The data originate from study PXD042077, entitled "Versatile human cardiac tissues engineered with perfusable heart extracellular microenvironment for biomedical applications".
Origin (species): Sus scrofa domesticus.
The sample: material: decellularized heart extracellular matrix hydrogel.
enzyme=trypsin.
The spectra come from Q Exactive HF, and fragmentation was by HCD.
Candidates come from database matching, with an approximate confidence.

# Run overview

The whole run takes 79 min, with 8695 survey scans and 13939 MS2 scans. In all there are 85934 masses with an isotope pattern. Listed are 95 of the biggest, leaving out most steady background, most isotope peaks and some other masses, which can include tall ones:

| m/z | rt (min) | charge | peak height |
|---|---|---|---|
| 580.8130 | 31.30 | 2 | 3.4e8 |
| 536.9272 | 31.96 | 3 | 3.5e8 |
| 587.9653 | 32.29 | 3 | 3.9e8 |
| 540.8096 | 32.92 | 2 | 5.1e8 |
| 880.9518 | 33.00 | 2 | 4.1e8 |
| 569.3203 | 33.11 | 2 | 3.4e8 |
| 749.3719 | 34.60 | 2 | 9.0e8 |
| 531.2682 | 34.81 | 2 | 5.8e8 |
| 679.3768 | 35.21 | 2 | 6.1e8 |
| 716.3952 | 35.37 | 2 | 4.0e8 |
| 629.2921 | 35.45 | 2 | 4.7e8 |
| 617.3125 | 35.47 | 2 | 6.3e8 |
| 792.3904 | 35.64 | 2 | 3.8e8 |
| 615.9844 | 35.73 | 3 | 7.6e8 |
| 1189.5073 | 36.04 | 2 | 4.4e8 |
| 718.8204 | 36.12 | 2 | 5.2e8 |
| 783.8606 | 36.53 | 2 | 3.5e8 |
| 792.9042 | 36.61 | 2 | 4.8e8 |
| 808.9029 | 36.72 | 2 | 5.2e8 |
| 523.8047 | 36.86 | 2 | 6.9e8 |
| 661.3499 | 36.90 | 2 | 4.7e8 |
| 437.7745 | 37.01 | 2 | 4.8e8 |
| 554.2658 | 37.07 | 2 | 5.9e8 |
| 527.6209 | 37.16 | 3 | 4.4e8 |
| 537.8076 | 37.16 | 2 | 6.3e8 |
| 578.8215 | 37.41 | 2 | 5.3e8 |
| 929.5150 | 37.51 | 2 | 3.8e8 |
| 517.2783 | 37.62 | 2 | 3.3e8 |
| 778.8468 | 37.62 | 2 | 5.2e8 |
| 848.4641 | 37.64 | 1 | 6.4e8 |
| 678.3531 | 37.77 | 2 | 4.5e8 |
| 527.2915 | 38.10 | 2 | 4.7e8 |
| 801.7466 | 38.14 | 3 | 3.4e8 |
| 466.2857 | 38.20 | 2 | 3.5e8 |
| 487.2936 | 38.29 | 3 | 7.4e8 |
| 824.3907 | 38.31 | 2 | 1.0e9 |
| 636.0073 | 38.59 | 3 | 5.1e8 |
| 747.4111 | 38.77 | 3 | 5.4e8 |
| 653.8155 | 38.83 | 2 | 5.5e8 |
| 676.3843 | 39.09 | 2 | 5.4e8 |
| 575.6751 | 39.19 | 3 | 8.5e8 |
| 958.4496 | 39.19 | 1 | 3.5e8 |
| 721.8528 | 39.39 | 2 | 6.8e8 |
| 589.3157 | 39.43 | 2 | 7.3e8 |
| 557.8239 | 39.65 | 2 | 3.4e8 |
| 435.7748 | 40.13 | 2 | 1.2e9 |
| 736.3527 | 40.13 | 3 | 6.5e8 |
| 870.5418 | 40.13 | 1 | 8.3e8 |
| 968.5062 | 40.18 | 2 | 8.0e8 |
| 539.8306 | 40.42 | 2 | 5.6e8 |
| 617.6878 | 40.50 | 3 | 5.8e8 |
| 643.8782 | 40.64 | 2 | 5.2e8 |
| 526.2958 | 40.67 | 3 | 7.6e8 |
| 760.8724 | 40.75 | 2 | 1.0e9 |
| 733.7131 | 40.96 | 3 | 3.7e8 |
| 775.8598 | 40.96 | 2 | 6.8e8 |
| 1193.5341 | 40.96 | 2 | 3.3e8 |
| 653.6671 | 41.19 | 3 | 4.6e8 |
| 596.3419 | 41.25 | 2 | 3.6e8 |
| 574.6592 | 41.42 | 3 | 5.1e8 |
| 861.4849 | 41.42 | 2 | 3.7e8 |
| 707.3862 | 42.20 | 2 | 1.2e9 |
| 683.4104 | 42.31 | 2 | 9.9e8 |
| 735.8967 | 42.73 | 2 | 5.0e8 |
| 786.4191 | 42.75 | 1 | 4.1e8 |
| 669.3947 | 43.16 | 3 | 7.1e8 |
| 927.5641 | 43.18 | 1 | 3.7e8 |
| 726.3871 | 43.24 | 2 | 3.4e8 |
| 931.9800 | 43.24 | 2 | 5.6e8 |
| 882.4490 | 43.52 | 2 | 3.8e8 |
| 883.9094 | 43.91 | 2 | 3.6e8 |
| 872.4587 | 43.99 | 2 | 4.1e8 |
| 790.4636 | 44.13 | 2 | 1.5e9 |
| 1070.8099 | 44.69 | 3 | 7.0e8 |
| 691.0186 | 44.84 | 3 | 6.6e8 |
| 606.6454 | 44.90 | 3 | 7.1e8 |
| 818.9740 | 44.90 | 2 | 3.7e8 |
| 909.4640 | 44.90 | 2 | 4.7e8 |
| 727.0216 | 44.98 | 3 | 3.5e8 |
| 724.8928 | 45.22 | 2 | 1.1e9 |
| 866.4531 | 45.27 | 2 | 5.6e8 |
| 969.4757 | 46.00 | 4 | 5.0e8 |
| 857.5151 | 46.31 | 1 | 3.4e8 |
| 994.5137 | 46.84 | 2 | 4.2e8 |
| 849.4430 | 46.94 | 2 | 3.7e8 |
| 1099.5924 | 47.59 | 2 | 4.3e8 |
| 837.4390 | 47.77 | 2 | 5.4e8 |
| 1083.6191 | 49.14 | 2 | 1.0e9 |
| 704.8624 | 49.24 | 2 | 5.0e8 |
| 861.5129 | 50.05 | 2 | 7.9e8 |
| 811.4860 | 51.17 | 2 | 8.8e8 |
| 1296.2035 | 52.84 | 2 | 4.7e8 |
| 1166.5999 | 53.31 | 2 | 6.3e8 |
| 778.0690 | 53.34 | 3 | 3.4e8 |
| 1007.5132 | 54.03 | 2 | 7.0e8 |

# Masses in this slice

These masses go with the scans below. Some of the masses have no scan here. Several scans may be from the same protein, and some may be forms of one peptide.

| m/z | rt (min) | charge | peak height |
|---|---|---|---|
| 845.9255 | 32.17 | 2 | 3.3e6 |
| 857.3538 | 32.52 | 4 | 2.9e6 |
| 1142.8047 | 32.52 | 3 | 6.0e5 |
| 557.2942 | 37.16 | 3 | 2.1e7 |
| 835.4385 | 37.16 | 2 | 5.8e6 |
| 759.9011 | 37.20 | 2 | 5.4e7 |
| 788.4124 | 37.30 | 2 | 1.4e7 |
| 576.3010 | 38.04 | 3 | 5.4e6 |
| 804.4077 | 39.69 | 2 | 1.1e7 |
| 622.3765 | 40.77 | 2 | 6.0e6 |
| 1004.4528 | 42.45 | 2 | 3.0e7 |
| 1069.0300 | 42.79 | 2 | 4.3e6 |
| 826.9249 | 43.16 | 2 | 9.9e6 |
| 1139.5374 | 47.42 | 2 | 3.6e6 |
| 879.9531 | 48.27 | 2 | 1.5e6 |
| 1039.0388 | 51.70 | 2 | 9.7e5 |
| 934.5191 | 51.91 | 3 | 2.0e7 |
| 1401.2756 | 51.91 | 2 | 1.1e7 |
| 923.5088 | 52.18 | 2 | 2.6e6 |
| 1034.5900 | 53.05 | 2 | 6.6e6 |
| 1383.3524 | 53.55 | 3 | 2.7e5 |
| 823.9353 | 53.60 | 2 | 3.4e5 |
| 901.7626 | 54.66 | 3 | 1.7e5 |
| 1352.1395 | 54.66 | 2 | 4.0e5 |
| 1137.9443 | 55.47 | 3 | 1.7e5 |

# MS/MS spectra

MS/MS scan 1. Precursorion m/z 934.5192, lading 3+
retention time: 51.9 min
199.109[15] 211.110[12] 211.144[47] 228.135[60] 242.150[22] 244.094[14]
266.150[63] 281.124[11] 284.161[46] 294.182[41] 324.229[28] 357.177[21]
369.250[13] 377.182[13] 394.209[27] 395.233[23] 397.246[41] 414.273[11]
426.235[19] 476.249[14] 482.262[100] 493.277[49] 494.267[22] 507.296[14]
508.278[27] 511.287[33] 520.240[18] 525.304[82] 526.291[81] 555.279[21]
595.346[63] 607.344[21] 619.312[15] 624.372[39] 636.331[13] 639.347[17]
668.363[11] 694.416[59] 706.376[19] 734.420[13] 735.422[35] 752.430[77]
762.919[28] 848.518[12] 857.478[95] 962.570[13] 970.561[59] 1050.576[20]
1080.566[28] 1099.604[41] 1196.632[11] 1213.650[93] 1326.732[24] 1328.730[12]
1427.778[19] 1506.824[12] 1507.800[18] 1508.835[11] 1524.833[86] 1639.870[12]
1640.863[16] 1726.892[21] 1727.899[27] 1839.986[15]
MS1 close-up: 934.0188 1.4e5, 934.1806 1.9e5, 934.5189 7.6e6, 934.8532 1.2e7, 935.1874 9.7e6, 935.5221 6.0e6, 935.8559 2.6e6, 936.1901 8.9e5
Interpreted peaks: y2 (294.182); y3 (395.233); y4 (482.262); y5 (595.346); y6 (694.416); y7 (857.478); y8 (970.561); y9 (1099.604); y10 (1213.650); y11 (1326.732); y12 (1427.778); y13 (1524.833); y13(2+) (762.919); y14 (1639.870); y15 (1726.892); y16 (1839.986); b2 (228.135); b5 (511.287); b6 (624.372); b7 (752.430); b9 (962.570); y10-17 (1196.632); y13-18 (1506.824); y13-17 (1507.800); b2-17 (211.110); b4-18 (394.209); b5-18 (493.277); b6-17 (607.344); b7-18 (734.420); int PT (199.109); int PI (211.144); int LQ (242.150); int NE (244.094); int PSV-18 (266.150); int PSV (284.161); int PIL (324.229); int LNE (357.177); int PSVL (397.246); int PTLN (426.235); int NELY (520.240); int PSVLQ (525.304); int PILSD (526.291); int PTLNE (555.279); int PTLNEL (668.363); y14 13C (1640.863); y15 13C (1727.899)
Candidate: LNPSVLQPILSDPTLNELYVISTFK, probability 99%
Protein: Thrombospondin-4 (THBS4, A0A8D1EN72)

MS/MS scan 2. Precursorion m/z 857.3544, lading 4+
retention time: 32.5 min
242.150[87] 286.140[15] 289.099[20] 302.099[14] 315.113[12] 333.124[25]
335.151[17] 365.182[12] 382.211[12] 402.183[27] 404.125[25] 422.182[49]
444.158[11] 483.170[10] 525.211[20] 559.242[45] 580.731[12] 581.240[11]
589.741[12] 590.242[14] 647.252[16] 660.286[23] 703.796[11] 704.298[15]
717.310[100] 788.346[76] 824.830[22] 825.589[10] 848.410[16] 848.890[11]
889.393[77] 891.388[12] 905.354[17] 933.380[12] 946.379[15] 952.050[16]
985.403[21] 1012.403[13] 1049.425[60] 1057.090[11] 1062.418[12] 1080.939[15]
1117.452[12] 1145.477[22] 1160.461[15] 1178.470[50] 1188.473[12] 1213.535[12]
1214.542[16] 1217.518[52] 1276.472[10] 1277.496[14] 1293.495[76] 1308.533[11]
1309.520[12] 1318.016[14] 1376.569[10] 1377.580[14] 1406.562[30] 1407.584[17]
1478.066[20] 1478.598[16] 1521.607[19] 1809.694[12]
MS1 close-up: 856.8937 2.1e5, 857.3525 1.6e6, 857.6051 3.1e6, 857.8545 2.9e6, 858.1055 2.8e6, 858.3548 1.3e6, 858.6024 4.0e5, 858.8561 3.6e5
Interpreted peaks: y2 (335.151); y3 (422.182); y4 (559.242); y5 (660.286); y6 (717.310); y7 (788.346); y8 (889.393); y9 (1049.425); y9(2+) (525.211); y10 (1178.470); y10(2+) (589.741); y11 (1293.495); y11(2+) (647.252); y12(2+) (703.796); y13 (1521.607); y15 (1809.694); y15(2+) (905.354); y20(2+) (1188.473); y25(3+) (985.403); y27(3+) (1062.418); b2 (242.150); b3 (402.183); y10-18 (1160.461); y10-18(2+) (580.731); y11-17 (1276.472); y16-17(2+) (946.379); int QC[+57.0215] (289.099); int C[+57.0215]AT-18 (315.113); int C[+57.0215]AT (333.124); int C[+57.0215]QD (404.125); y10(2+) 13C (590.242); y12(2+) 13C (704.298)
Candidate: IQC[+57.0215]ATGYEQSEHNVC[+57.0215]QDIDEC[+57.0215]TAGTHSC[+57.0215]R, probability 99%
Protein: EGF-containing fibulin-like extracellular matrix protein 1 (EFEMP1, A0A4X1WBU1)

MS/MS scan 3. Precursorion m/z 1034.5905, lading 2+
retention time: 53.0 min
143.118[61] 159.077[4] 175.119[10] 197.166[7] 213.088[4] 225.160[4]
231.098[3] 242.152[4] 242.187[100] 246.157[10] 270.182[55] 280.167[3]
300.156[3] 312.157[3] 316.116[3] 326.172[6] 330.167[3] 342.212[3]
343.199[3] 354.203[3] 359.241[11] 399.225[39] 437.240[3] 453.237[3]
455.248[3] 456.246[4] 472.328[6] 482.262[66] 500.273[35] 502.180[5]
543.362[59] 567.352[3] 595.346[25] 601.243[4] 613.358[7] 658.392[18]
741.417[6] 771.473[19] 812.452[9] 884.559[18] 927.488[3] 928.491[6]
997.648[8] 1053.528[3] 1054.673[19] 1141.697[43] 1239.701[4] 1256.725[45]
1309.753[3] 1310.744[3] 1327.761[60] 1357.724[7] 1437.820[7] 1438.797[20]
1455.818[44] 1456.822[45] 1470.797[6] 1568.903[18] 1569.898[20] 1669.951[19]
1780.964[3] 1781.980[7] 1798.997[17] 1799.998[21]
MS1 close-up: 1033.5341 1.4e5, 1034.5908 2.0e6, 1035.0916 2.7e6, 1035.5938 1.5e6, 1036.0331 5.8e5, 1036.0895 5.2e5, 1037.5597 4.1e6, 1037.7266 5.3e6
Interpreted peaks: y1 (175.119); y2 (246.157); y3 (359.241); y4 (472.328); y5 (543.362); y6 (658.392); y7 (771.473); y8 (884.559); y9 (997.648); y10 (1054.673); y11 (1141.697); y12 (1256.725); y13 (1327.761); y14 (1455.818); y15 (1568.903); y16 (1669.951); y17 (1798.997); b2 (270.182); b3 (399.225); b4 (500.273); b5 (613.358); b6 (741.417); b7 (812.452); b8 (927.488); y3-17 (342.212); y12-17 (1239.701); y13-18 (1309.753); y13-17 (1310.744); y14-18 (1437.820); y14-17 (1438.797); y17-17 (1781.980); b4-18 (482.262); b5-18 (595.346); b10-18 (1053.528); a1 (143.118); a2 (242.187); int ET-18 (213.088); int ET (231.098); int LQ (242.152); int LDA (300.156); int VET-18 (312.157); int VET (330.167); int TLQ (343.199); y14 13C (1456.822); y15 13C (1569.898); y17 13C (1799.998)
Candidate: [+57.0215]-LVETLQADSGLLLDALLAR, probability 70%
Protein: Nucleolar protein 3 (A0A8D1D7A9), if the peptide is right

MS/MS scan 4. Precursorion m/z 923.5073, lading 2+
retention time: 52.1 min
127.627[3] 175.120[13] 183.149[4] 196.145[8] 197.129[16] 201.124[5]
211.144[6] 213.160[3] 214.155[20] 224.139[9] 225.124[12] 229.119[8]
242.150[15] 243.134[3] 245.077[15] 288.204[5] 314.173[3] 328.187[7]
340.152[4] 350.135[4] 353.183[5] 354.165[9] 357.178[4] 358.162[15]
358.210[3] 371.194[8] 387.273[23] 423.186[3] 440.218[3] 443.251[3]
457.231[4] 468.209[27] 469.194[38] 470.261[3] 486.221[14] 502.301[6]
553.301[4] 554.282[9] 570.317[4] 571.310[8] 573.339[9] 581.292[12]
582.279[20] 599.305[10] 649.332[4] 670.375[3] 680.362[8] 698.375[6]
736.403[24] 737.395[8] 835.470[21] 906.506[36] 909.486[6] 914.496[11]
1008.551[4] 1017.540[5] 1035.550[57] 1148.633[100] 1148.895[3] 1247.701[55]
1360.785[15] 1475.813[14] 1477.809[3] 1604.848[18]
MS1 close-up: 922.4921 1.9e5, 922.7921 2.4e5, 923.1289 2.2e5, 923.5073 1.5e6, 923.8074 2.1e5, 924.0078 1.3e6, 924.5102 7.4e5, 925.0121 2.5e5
Interpreted peaks: y1 (175.120); y2 (288.204); y3 (387.273); y4 (502.301); y5 (573.339); y6 (736.403); y7 (835.470); y8 (906.506); y9 (1035.550); y10 (1148.633); y11 (1247.701); y12 (1360.785); y13 (1475.813); y14 (1604.848); b2 (242.150); b3 (371.194); b4 (486.221); b5 (599.305); b6 (698.375); y9-18 (1017.540); b2-18 (224.139); b2-17 (225.124); b3-18 (353.183); b3-17 (354.165); b4-18 (468.209); b4-17 (469.194); b5-18 (581.292); b5-17 (582.279); b6-18 (680.362); a2 (214.155); a5 (571.310); a6 (670.375); p-18(2+) (914.496); int DL-28 (201.124); int LV (213.160); int DL (229.119); int LE (243.134); int ED (245.077); int IEA (314.173); int DLV (328.187); int LED-18 (340.152); int YAD (350.135); int LED (358.162); int EDLV (457.231)
Candidate: QLEDLVIEAVYADVLR, probability 99%
Protein: COP9 signalosome subunit 7A (COPS7A, A0A5G2QKU4)

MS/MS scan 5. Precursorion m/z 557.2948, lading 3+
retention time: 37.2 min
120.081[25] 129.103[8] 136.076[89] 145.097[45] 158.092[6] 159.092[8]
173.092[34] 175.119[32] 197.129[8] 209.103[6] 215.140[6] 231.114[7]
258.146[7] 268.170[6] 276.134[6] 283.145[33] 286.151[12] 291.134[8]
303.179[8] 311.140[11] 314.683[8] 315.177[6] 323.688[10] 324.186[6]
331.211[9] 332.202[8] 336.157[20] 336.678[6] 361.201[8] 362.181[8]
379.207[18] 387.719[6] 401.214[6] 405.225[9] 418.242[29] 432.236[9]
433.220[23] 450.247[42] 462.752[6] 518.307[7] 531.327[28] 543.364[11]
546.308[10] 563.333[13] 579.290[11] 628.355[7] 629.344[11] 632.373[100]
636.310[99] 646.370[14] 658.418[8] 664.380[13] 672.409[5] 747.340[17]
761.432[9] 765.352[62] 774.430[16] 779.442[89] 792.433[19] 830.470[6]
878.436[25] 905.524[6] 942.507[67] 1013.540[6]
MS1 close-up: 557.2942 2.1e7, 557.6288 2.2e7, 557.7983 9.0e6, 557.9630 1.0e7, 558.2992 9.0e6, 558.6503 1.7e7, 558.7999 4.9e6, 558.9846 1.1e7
Interpreted peaks: y1 (175.119); y2 (303.179); y4 (579.290); y5 (636.310); y6 (765.352); y7 (878.436); b3 (379.207); b4 (450.247); b5 (563.333); b6 (664.380); b7 (792.433); b8 (905.524); y1-17 (158.092); y2-17 (286.151); y6-18 (747.340); b3-18 (361.201); b3-17 (362.181); b4-18 (432.236); b4-17 (433.220); b5-17 (546.308); b6-18 (646.370); b6-18(2+) (323.688); b6-17(2+) (324.186); b7-18 (774.430); b7-18(2+) (387.719); int LT-18 (197.129); int HA (209.103); int LT (215.140); int FQ (276.134); immonium F (120.081)
Candidate: QLHALTQLEGEFQR, probability 99%
Protein: Extracellular matrix protein 1 (ECM1, A0A0B8RTR5)

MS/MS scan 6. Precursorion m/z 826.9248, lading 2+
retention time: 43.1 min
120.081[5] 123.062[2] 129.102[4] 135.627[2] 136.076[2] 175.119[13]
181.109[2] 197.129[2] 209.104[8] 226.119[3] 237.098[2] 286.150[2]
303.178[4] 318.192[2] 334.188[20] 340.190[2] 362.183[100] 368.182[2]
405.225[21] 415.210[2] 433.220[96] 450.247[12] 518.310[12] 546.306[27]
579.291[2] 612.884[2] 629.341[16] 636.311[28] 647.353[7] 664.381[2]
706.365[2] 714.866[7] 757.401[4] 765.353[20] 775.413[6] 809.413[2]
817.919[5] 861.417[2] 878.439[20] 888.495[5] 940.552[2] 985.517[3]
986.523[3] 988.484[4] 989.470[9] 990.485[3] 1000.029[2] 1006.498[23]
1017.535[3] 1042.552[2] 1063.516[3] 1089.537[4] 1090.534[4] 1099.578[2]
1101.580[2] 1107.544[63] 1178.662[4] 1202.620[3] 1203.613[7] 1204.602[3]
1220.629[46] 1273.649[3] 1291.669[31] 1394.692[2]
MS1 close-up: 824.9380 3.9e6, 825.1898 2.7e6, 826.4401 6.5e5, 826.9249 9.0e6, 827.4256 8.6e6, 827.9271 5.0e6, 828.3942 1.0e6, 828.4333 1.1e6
Against scan 5, this peptide measures about 17.03 Da lighter. The peaks in common include scan 5's y1, y2, y4, y5, y6 and y7. Moved by the same mass: that scan's b3 to 362.183, b4 to 433.220, b5 to 546.306, b6 to 647.353, b7 to 775.413.
Interpreted peaks: y1 (175.119); y2 (303.178); y3 (450.247); y4 (579.291); y5 (636.311); y6 (765.353); y7 (878.439); y8 (1006.498); y9 (1107.544); y10 (1220.629); y11 (1291.669); y12(2+) (714.866); b3 (362.183); b4 (433.220); b5 (546.306); b6 (647.353); b7 (775.413); b8 (888.495); b9 (1017.535); b11 (1203.613); y2-17 (286.150); y7-17 (861.417); y8-18 (988.484); y8-17 (989.470); y9-18 (1089.537); y10-18 (1202.620); y11-18 (1273.649); b4-18 (415.210); b6-18 (629.341); b7-18 (757.401); a2 (197.129); a3 (334.188); a4 (405.225); a5 (518.310); p-18(2+) (817.919); int HA-28 (181.109); int HA (209.104); immonium F (120.081); y9-18 13C (1090.534)
Candidate: [-17.0265]-QLHALTQLEGEFQR, probability 99%
Protein: Extracellular matrix protein 1 (ECM1, A0A0B8RTR5)

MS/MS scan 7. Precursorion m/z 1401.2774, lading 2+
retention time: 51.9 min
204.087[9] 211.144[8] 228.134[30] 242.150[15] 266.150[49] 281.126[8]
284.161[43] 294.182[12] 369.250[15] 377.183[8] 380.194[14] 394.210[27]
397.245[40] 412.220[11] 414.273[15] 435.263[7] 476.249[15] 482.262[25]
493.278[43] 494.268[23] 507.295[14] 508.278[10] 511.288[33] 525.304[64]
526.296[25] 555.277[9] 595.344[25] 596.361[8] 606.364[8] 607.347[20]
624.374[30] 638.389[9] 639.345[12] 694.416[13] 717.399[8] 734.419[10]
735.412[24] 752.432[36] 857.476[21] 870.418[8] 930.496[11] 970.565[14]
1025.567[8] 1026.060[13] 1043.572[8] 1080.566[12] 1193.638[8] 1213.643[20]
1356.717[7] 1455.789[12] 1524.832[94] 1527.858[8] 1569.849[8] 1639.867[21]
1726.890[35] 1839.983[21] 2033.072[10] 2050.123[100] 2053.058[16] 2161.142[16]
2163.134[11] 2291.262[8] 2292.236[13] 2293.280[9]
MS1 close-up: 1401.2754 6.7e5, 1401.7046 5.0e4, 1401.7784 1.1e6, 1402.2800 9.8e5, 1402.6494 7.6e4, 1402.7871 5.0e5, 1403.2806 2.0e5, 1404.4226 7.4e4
Same neutral mass as scan 1, at another charge and at about the same time. The peaks in common include that scan's y6, y7, y8, y10, y13, y14, y15 and y16.
Interpreted peaks: y2 (294.182); y4 (482.262); y5 (595.344); y6 (694.416); y7 (857.476); y8 (970.565); y10 (1213.643); y13 (1524.832); y14 (1639.867); y15 (1726.890); y16 (1839.983); y18 (2050.123); y18(2+) (1025.567); y20 (2291.262); b2 (228.134); b4 (412.220); b5 (511.288); b6 (624.374); b7 (752.432); y18-17 (2033.072); y19-17 (2161.142); b4-18 (394.210); b5-18 (493.278); b5-17 (494.268); b6-18 (606.364); b6-17 (607.347); b7-18 (734.419); b7-17 (735.412); int PI (211.144); int LQ (242.150); int PSV-18 (266.150); int PSV (284.161); int PSVL (397.245); int PSVLQ (525.304); int PTLNE (555.277); y18(2+) 13C (1026.060)
Candidate: LNPSVLQPILSDPTLNELYVISTFK, probability 99%
Protein: Thrombospondin-4 (THBS4, A0A8D1EN72)

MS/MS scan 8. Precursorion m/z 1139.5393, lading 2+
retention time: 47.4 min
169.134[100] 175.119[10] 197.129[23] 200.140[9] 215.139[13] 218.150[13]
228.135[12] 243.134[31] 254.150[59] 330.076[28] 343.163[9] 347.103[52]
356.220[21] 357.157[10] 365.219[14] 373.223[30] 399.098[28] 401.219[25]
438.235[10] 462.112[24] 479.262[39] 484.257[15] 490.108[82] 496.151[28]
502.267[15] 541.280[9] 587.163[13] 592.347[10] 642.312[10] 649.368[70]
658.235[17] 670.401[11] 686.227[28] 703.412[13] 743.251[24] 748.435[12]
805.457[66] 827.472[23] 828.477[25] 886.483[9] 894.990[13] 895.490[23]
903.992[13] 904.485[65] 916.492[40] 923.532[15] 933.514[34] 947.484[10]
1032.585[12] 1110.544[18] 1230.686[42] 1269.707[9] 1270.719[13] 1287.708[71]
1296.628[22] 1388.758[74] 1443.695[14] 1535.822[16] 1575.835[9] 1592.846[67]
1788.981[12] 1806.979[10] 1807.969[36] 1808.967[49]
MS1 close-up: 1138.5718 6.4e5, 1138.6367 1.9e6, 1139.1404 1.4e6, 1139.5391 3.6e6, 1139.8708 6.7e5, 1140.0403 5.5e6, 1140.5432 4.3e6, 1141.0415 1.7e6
Interpreted peaks: no ion series assigned
Candidate: not identified

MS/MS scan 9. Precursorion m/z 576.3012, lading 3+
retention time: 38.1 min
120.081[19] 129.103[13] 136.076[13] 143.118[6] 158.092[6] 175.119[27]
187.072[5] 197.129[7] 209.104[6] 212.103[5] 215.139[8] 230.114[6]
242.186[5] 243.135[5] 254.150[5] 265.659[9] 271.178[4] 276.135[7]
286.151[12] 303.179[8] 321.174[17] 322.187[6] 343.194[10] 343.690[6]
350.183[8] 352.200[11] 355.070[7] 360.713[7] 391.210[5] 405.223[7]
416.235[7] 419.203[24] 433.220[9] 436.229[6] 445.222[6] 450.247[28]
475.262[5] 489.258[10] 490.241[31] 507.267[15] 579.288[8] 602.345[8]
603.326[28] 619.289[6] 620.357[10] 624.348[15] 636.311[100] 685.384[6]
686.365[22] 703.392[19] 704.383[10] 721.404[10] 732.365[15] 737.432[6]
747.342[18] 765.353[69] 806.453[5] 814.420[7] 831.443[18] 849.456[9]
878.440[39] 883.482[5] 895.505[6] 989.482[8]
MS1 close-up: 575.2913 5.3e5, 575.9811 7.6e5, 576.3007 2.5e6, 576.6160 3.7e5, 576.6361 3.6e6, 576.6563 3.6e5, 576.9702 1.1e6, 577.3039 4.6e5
Interpreted peaks: y1 (175.119); y2 (303.179); y3 (450.247); y4 (579.288); y5 (636.311); y6 (765.353); y7 (878.440); b3 (436.229); b4 (507.267); b5 (620.357); b6 (721.404); b7 (849.456); y2-17 (286.151); y3-17 (433.220); y5-17 (619.289); y6-18 (747.342); y8-17 (989.482); b3-17 (419.203); b4-18 (489.258); b4-17 (490.241); b5-18 (602.345); b5-17 (603.326); b6-18 (703.392); b6-17 (704.383); b6-18(2+) (352.200); b7-18 (831.443); a1 (158.092); a2 (271.178); int EG (187.072); int LT-18 (197.129); int HA (209.104); int TQ-18 (212.103); int LT (215.139); int TQ (230.114); int LE (243.135); int FQ (276.135); int LHA (322.187); immonium F (120.081)
Candidate: [+57.0215]-QLHALTQLEGEFQR, probability 45% or QLH[+57.0215]ALTQLEGEFQR, probability 25%
Too few site-determining ions to place the modification firmly.
Protein: Extracellular matrix protein 1 (ECM1, A0A0B8RTR5), if the peptide is right

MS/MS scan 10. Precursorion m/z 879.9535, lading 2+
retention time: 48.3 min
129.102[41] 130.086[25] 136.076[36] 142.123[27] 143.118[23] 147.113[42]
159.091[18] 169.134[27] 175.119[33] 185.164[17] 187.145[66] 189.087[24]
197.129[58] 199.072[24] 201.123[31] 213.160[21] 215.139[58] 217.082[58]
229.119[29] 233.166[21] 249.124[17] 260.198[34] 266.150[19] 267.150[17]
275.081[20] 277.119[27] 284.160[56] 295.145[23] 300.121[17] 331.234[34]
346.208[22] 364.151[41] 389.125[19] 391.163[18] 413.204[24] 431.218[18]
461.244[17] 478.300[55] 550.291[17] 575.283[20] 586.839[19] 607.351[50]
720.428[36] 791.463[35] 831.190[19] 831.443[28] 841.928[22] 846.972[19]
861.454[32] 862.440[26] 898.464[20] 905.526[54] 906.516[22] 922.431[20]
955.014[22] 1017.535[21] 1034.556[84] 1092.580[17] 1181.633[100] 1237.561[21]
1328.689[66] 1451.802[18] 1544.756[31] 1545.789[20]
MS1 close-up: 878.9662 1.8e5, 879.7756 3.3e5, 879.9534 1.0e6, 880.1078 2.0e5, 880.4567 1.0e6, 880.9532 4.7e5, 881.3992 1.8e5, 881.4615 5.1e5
Interpreted peaks: y1 (147.113); y2 (260.198); y3 (331.234); y4 (478.300); y5 (607.351); y6 (720.428); y7 (791.463); y8 (905.526); y9 (1034.556); y10 (1181.633); y11 (1328.689); y13 (1544.756); b2 (215.139); b4 (431.218); y1-18 (129.102); y1-17 (130.086); y9-17 (1017.535); b2-18 (197.129); b3-18 (284.160); b4-18 (413.204); a2 (187.145); int TS (189.087); int SE-18 (199.072); int SE (217.082); int EF-28 (249.124); int FF-28 (267.150); int EF (277.119); int FF (295.145); int SEF (364.151); int FEN (391.163)
Candidate: LTSEFFENALEFAIK, probability 99%
Protein: Coiled-coil domain-containing protein 141 (A0A8D0Z1M2)

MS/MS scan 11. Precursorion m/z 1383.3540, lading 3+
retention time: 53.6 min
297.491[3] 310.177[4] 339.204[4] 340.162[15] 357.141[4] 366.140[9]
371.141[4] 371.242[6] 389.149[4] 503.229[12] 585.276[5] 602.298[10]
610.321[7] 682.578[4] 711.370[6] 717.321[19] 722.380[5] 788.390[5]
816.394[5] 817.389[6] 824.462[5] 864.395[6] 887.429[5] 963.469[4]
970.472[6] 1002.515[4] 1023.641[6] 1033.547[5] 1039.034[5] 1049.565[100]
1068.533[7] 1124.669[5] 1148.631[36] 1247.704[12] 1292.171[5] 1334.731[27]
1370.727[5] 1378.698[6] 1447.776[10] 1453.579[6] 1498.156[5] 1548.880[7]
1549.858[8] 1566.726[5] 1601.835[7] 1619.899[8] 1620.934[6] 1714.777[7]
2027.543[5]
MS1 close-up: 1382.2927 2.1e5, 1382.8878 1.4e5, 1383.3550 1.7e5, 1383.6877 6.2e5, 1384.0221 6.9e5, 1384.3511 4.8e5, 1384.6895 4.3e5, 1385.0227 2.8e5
Interpreted peaks: y2 (310.177); y6 (610.321); y7 (711.370); y8 (824.462); y10 (1049.565); y11 (1148.631); y12 (1247.704); y13 (1334.731); y15 (1548.880); y16 (1619.899); b3 (389.149); b12 (1453.579); b3-18 (371.141); int PQL (339.204); int PNQ (340.162); int PNQY (503.229); int PNQYV (602.298); int PNQYVD (717.321)
Candidate: EC[+57.0215]VAQGC[+57.0215]C[+57.0215]IDLFLFPNQYVDVATLSVVPQLTGGSVYK, probability 90%
Protein: SEC24 family member C (SEC24C, A0A0B8S014)

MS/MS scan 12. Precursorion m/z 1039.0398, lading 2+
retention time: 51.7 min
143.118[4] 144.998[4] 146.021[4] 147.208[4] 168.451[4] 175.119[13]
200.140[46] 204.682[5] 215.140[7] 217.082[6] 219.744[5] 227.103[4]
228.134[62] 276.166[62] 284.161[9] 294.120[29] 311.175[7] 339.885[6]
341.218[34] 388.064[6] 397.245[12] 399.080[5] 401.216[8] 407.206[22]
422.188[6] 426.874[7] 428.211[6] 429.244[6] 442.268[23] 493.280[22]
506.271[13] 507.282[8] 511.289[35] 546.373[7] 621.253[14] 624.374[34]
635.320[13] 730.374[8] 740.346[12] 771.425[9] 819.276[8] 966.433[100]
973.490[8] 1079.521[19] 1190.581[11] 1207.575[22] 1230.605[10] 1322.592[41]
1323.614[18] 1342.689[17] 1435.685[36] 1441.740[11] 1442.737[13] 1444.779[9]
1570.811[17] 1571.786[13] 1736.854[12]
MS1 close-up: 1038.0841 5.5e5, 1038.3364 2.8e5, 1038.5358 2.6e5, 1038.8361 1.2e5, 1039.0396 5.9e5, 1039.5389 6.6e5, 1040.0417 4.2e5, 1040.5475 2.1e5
Interpreted peaks: y1 (175.119); y2 (276.166); y6 (740.346); y8 (966.433); y9 (1079.521); y10 (1207.575); y11 (1322.592); y12 (1435.685); y15 (1736.854); b2 (228.134); b3 (341.218); b4 (442.268); b5-18 (511.289); b6-18 (624.374); a2 (200.140); int IT (215.140); int DT (217.082); int PE (227.103)
Candidate: [+57.0215]-AVITSLLDQIPEMFADTR, probability 70%
Protein: SEC24 family member C (SEC24C, A0A0B8S014), if the peptide is right

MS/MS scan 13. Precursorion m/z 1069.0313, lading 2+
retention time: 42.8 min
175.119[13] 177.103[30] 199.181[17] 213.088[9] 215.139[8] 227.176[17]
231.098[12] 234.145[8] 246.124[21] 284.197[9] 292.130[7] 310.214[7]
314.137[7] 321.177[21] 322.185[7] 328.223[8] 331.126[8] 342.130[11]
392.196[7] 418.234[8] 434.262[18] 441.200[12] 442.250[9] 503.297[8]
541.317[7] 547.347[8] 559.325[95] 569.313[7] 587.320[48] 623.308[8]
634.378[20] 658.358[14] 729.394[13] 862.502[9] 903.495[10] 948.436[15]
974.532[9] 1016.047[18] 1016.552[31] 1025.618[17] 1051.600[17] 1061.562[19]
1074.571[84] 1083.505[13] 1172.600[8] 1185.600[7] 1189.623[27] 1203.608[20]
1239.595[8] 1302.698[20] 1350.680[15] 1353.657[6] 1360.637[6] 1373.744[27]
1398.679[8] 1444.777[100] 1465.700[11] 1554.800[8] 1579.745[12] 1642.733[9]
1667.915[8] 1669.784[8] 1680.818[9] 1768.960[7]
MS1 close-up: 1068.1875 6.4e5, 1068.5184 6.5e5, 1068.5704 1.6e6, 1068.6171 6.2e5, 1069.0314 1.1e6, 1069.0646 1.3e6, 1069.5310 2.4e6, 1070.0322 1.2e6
Interpreted peaks: y2 (234.145); y3 (321.177); y4 (434.262); y5 (547.347); y6 (634.378); y10 (1074.571); y11 (1203.608); y12 (1350.680); y13 (1465.700); y14 (1579.745); b2 (227.176); b3 (328.223); y11-18 (1185.600); b3-18 (310.214); a2 (199.181); int TND (331.126); int EPD (342.130); int PDEV (441.200)
Candidate: LLTETNDFEPDEVSLLSSK, probability 99%
Protein: Coiled-coil domain-containing protein 141 (A0A8D0Z1M2)

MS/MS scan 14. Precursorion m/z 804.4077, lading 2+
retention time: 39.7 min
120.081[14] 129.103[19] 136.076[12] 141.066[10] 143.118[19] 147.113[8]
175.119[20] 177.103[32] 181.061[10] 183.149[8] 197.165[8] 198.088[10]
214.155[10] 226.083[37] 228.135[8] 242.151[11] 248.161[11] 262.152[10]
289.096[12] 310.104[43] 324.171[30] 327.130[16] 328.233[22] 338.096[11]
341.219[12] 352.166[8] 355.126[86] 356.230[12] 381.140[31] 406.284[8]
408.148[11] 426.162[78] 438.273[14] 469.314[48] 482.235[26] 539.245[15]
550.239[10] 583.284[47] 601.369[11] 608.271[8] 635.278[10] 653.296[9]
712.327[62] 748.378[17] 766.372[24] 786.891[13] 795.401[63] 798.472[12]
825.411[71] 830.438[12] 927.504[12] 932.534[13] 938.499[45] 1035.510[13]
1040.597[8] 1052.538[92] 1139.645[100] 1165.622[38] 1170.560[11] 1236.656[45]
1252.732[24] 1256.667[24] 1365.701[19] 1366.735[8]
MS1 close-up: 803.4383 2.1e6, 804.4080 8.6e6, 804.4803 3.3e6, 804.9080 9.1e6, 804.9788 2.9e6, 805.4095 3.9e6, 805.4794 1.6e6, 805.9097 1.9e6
Interpreted peaks: no ion series assigned
Candidate: no peptide assigned

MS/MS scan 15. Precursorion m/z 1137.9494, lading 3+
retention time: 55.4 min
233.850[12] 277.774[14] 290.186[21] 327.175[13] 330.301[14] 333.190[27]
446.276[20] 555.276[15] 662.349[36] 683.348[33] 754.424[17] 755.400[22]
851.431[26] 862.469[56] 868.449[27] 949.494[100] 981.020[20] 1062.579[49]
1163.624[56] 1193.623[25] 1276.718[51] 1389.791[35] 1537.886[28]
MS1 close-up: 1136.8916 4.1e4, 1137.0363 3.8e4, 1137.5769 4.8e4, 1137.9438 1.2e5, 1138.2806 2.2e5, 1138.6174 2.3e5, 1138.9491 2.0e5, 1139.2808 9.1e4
Interpreted peaks: y3 (333.190); y4 (446.276); y6 (662.349); y8 (862.469); y9 (949.494); y10 (1062.579); y11 (1163.624); y12 (1276.718); y13 (1389.791); b8 (868.449); b11 (1193.623); b8-17 (851.431); int PLGSAE (555.276)
Candidate: IQEAQLANPEVPLGSAEQFLLTLSSISELSAR, probability 90%
Protein: Formin homology 2 domain containing 3 (FHOD3, A0A8D0VMK0)

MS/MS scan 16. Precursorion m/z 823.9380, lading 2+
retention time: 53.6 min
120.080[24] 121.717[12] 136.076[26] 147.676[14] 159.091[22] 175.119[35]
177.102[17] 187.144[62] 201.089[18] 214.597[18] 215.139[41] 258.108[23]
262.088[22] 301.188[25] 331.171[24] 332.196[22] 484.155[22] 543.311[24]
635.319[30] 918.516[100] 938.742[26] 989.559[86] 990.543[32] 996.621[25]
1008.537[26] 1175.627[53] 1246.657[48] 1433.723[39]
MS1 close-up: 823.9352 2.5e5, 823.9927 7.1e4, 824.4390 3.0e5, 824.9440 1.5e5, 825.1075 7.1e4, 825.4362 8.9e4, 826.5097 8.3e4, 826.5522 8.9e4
Interpreted peaks: y1 (175.119); y5 (635.319); y8 (918.516); y10 (1175.627); y11 (1246.657); b2 (215.139); a2 (187.144); int EA (201.089); int GEA (258.108); immonium W (159.091)
Candidate: TLGEAWAALVSMLER, probability 99%
Protein: Coiled-coil domain-containing protein 141 (A0A8D0Z1M2)

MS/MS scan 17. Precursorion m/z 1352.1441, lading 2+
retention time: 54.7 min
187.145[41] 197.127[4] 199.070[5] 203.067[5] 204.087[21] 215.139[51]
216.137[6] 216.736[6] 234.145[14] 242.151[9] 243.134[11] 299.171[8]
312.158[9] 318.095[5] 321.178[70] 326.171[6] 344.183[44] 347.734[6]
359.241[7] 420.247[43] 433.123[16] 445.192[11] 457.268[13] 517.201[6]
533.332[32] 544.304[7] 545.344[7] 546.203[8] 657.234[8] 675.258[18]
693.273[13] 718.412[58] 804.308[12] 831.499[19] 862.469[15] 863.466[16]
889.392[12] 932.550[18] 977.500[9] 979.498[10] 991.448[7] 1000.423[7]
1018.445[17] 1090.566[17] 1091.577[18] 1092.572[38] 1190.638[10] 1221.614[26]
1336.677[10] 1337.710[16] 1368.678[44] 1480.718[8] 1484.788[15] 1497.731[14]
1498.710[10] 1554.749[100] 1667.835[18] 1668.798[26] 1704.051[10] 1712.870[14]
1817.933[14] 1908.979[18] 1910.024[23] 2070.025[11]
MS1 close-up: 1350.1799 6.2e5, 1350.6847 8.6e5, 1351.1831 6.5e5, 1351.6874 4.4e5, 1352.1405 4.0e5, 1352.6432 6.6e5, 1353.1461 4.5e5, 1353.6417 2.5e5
Interpreted peaks: y2 (234.145); y3 (321.178); y4 (420.247); y5 (533.332); y7 (718.412); y8 (831.499); y9 (932.550); y10 (1092.572); y11 (1221.614); y12 (1368.678); y13 (1497.731); y14 (1554.749); y15 (1667.835); b2 (215.139); b3 (344.183); b4 (457.268); b5 (544.304); b8 (889.392); y2-18 (216.137); y13-17 (1480.718); b2-18 (197.127); b3-18 (326.171); b9-18 (1018.445); a2 (187.145); int SD (203.067); int QI (242.151); int IE (243.134); int LGQ (299.171); int SDD (318.095); int SDDD (433.123); int ELSD (445.192)
Candidate: TIELSDDDFLGEFEC[+57.0215]TLGQIVSSK, probability 99%
Protein: Copine-3 (WWP1, A0A8D1GC38)

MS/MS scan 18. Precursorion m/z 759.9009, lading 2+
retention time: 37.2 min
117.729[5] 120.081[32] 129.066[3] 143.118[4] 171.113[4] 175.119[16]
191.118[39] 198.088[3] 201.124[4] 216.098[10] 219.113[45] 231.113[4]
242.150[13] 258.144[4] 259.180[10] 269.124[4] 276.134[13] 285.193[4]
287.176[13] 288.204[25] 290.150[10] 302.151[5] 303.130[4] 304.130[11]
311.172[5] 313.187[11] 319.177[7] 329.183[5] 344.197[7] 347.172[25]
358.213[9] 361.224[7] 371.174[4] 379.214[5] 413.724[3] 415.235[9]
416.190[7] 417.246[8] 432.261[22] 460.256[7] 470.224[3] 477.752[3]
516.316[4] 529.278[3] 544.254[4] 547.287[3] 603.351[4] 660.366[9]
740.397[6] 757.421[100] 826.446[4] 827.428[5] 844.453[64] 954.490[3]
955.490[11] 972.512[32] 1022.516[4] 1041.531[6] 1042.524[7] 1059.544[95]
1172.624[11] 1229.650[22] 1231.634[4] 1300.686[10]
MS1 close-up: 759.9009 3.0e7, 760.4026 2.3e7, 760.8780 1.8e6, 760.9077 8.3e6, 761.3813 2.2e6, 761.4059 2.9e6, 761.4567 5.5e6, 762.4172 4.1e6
Interpreted peaks: y1 (175.119); y2 (288.204); y3 (417.246); y4 (516.316); y5 (603.351); y6 (660.366); y7 (757.421); y7(2+) (379.214); y8 (844.453); y9 (972.512); y10 (1059.544); y11 (1172.624); y12 (1229.650); y13 (1300.686); b2 (219.113); b3 (290.150); b4 (347.172); b5 (460.256); b6 (547.287); y7-17 (740.397); y8-18 (826.446); y8-17 (827.428); y8-18(2+) (413.724); y9-17 (955.490); y9-18(2+) (477.752); y10-18 (1041.531); y10-17 (1042.524); b6-18 (529.278); a2 (191.118); a4 (319.177); a5 (432.261); int AG (129.066); int GL-28 (143.118); int GL (171.113); int SQ-18 (198.088); int LS (201.124); int SQ (216.098); int AGL (242.150); int GLS (258.144); int FAG (276.134); int SQS (303.130); int LSQ-18 (311.172); int LSQ (329.183); int PGSVE (470.224); immonium F (120.081)
Candidate: AFAGLSQSPGSVELR, probability 99%
Protein: Thrombospondin-4 (THBS4, A0A8D1EN72)

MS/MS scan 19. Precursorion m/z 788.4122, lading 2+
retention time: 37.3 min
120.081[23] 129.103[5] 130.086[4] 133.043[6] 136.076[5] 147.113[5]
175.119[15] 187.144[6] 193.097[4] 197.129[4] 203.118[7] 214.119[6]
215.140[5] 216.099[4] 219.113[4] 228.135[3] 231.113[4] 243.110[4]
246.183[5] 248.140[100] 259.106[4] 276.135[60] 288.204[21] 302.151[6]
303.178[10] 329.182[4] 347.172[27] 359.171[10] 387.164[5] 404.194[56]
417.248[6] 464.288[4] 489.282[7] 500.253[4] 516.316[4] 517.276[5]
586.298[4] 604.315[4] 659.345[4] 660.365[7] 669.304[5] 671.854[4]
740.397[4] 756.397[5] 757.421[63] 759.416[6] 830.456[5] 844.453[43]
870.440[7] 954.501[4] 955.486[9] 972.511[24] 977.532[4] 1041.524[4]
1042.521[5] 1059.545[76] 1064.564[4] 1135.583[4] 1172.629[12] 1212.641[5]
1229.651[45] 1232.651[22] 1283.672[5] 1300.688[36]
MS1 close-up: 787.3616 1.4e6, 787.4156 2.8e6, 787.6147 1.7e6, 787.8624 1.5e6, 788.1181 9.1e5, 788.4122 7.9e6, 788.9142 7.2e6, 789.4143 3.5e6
Compared with scan 18, the neutral mass is about 57.02 Da heavier. The peaks in common include scan 18's y6, y7, y8, y9, y10, y11, y12 and y13. Shifted by that mass: scan 18's b2 to 276.135, b3 to 347.172, b4 to 404.194, b5 to 517.276, b6 to 604.315.
Interpreted peaks: y1 (175.119); y2 (288.204); y3 (417.248); y4 (516.316); y6 (660.365); y7 (757.421); y8 (844.453); y9 (972.511); y10 (1059.545); y11 (1172.629); y12 (1229.651); y13 (1300.688); b2 (276.135); b3 (347.172); b4 (404.194); b5 (517.276); b6 (604.315); y7-17 (740.397); y9-18 (954.501); y9-17 (955.486); y10-17 (1042.521); y13-17 (1283.672); b6-18 (586.298); a2 (248.140); a5 (489.282); int SQ (216.099); int FA (219.113); int LSQ (329.182); immonium F (120.081)
Candidate: [+57.0215]-AFAGLSQSPGSVELR, probability 60%
Protein: Thrombospondin-4 (THBS4, A0A8D1EN72), if the peptide is right

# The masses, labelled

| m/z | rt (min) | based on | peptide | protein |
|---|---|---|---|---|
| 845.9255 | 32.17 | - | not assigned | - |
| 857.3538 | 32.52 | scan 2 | IQC[+57.0215]ATGYEQSEHNVC[+57.0215]QDIDEC[+57.0215]TAGTHSC[+57.0215]R | EFEMP1 |
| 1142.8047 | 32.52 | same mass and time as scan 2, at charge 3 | IQC[+57.0215]ATGYEQSEHNVC[+57.0215]QDIDEC[+57.0215]TAGTHSC[+57.0215]R | EFEMP1 |
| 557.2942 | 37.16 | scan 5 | QLHALTQLEGEFQR | ECM1 |
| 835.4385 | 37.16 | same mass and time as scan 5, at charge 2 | QLHALTQLEGEFQR | ECM1 |
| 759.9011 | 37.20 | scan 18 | AFAGLSQSPGSVELR | THBS4 |
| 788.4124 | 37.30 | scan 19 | [+57.0215]-AFAGLSQSPGSVELR (uncertain) | THBS4, if the peptide is right |
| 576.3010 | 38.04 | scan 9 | [+57.0215]-QLHALTQLEGEFQR (only a guess) | ECM1, if the peptide is right |
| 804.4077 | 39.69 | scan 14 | not assigned | - |
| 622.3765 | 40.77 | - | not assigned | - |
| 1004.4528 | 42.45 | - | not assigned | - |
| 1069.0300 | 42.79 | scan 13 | LLTETNDFEPDEVSLLSSK | Coiled-coil domain-containing protein 141 (A0A8D0Z1M2) |
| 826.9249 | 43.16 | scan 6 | [-17.0265]-QLHALTQLEGEFQR | ECM1 |
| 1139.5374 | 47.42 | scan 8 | not assigned | - |
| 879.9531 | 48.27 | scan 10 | LTSEFFENALEFAIK | Coiled-coil domain-containing protein 141 (A0A8D0Z1M2) |
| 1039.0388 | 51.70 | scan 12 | [+57.0215]-AVITSLLDQIPEMFADTR (uncertain) | SEC24C, if the peptide is right |
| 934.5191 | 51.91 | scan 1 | LNPSVLQPILSDPTLNELYVISTFK | THBS4 |
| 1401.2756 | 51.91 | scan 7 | LNPSVLQPILSDPTLNELYVISTFK | THBS4 |
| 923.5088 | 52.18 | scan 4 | QLEDLVIEAVYADVLR | COPS7A |
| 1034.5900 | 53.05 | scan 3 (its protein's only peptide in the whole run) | [+57.0215]-LVETLQADSGLLLDALLAR (uncertain) | Nucleolar protein 3 (A0A8D1D7A9), if the peptide is right (rests on one peptide) |
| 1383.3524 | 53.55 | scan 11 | EC[+57.0215]VAQGC[+57.0215]C[+57.0215]IDLFLFPNQYVDVATLSVVPQLTGGSVYK | SEC24C |
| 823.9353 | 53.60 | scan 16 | TLGEAWAALVSMLER | Coiled-coil domain-containing protein 141 (A0A8D0Z1M2) |
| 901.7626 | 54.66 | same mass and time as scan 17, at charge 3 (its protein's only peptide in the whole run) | TIELSDDDFLGEFEC[+57.0215]TLGQIVSSK | WWP1 (rests on one peptide) |
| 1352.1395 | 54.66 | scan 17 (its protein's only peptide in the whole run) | TIELSDDDFLGEFEC[+57.0215]TLGQIVSSK | WWP1 (rests on one peptide) |
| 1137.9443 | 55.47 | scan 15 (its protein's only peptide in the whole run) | IQEAQLANPEVPLGSAEQFLLTLSSISELSAR | FHOD3 (rests on one peptide) |

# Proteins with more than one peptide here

- Scans 1, 7 and 18: 2 peptides of Thrombospondin-4 (THBS4, A0A8D1EN72). These scans cover residues 63-87 and 181-195 of its 976 residues. Scan 19 may belong here too.
- Scans 10, 13 and 16: 3 peptides of Coiled-coil domain-containing protein 141 (A0A8D0Z1M2). These scans cover residues 108-122, 129-143 and 521-539 of its 1528 residues.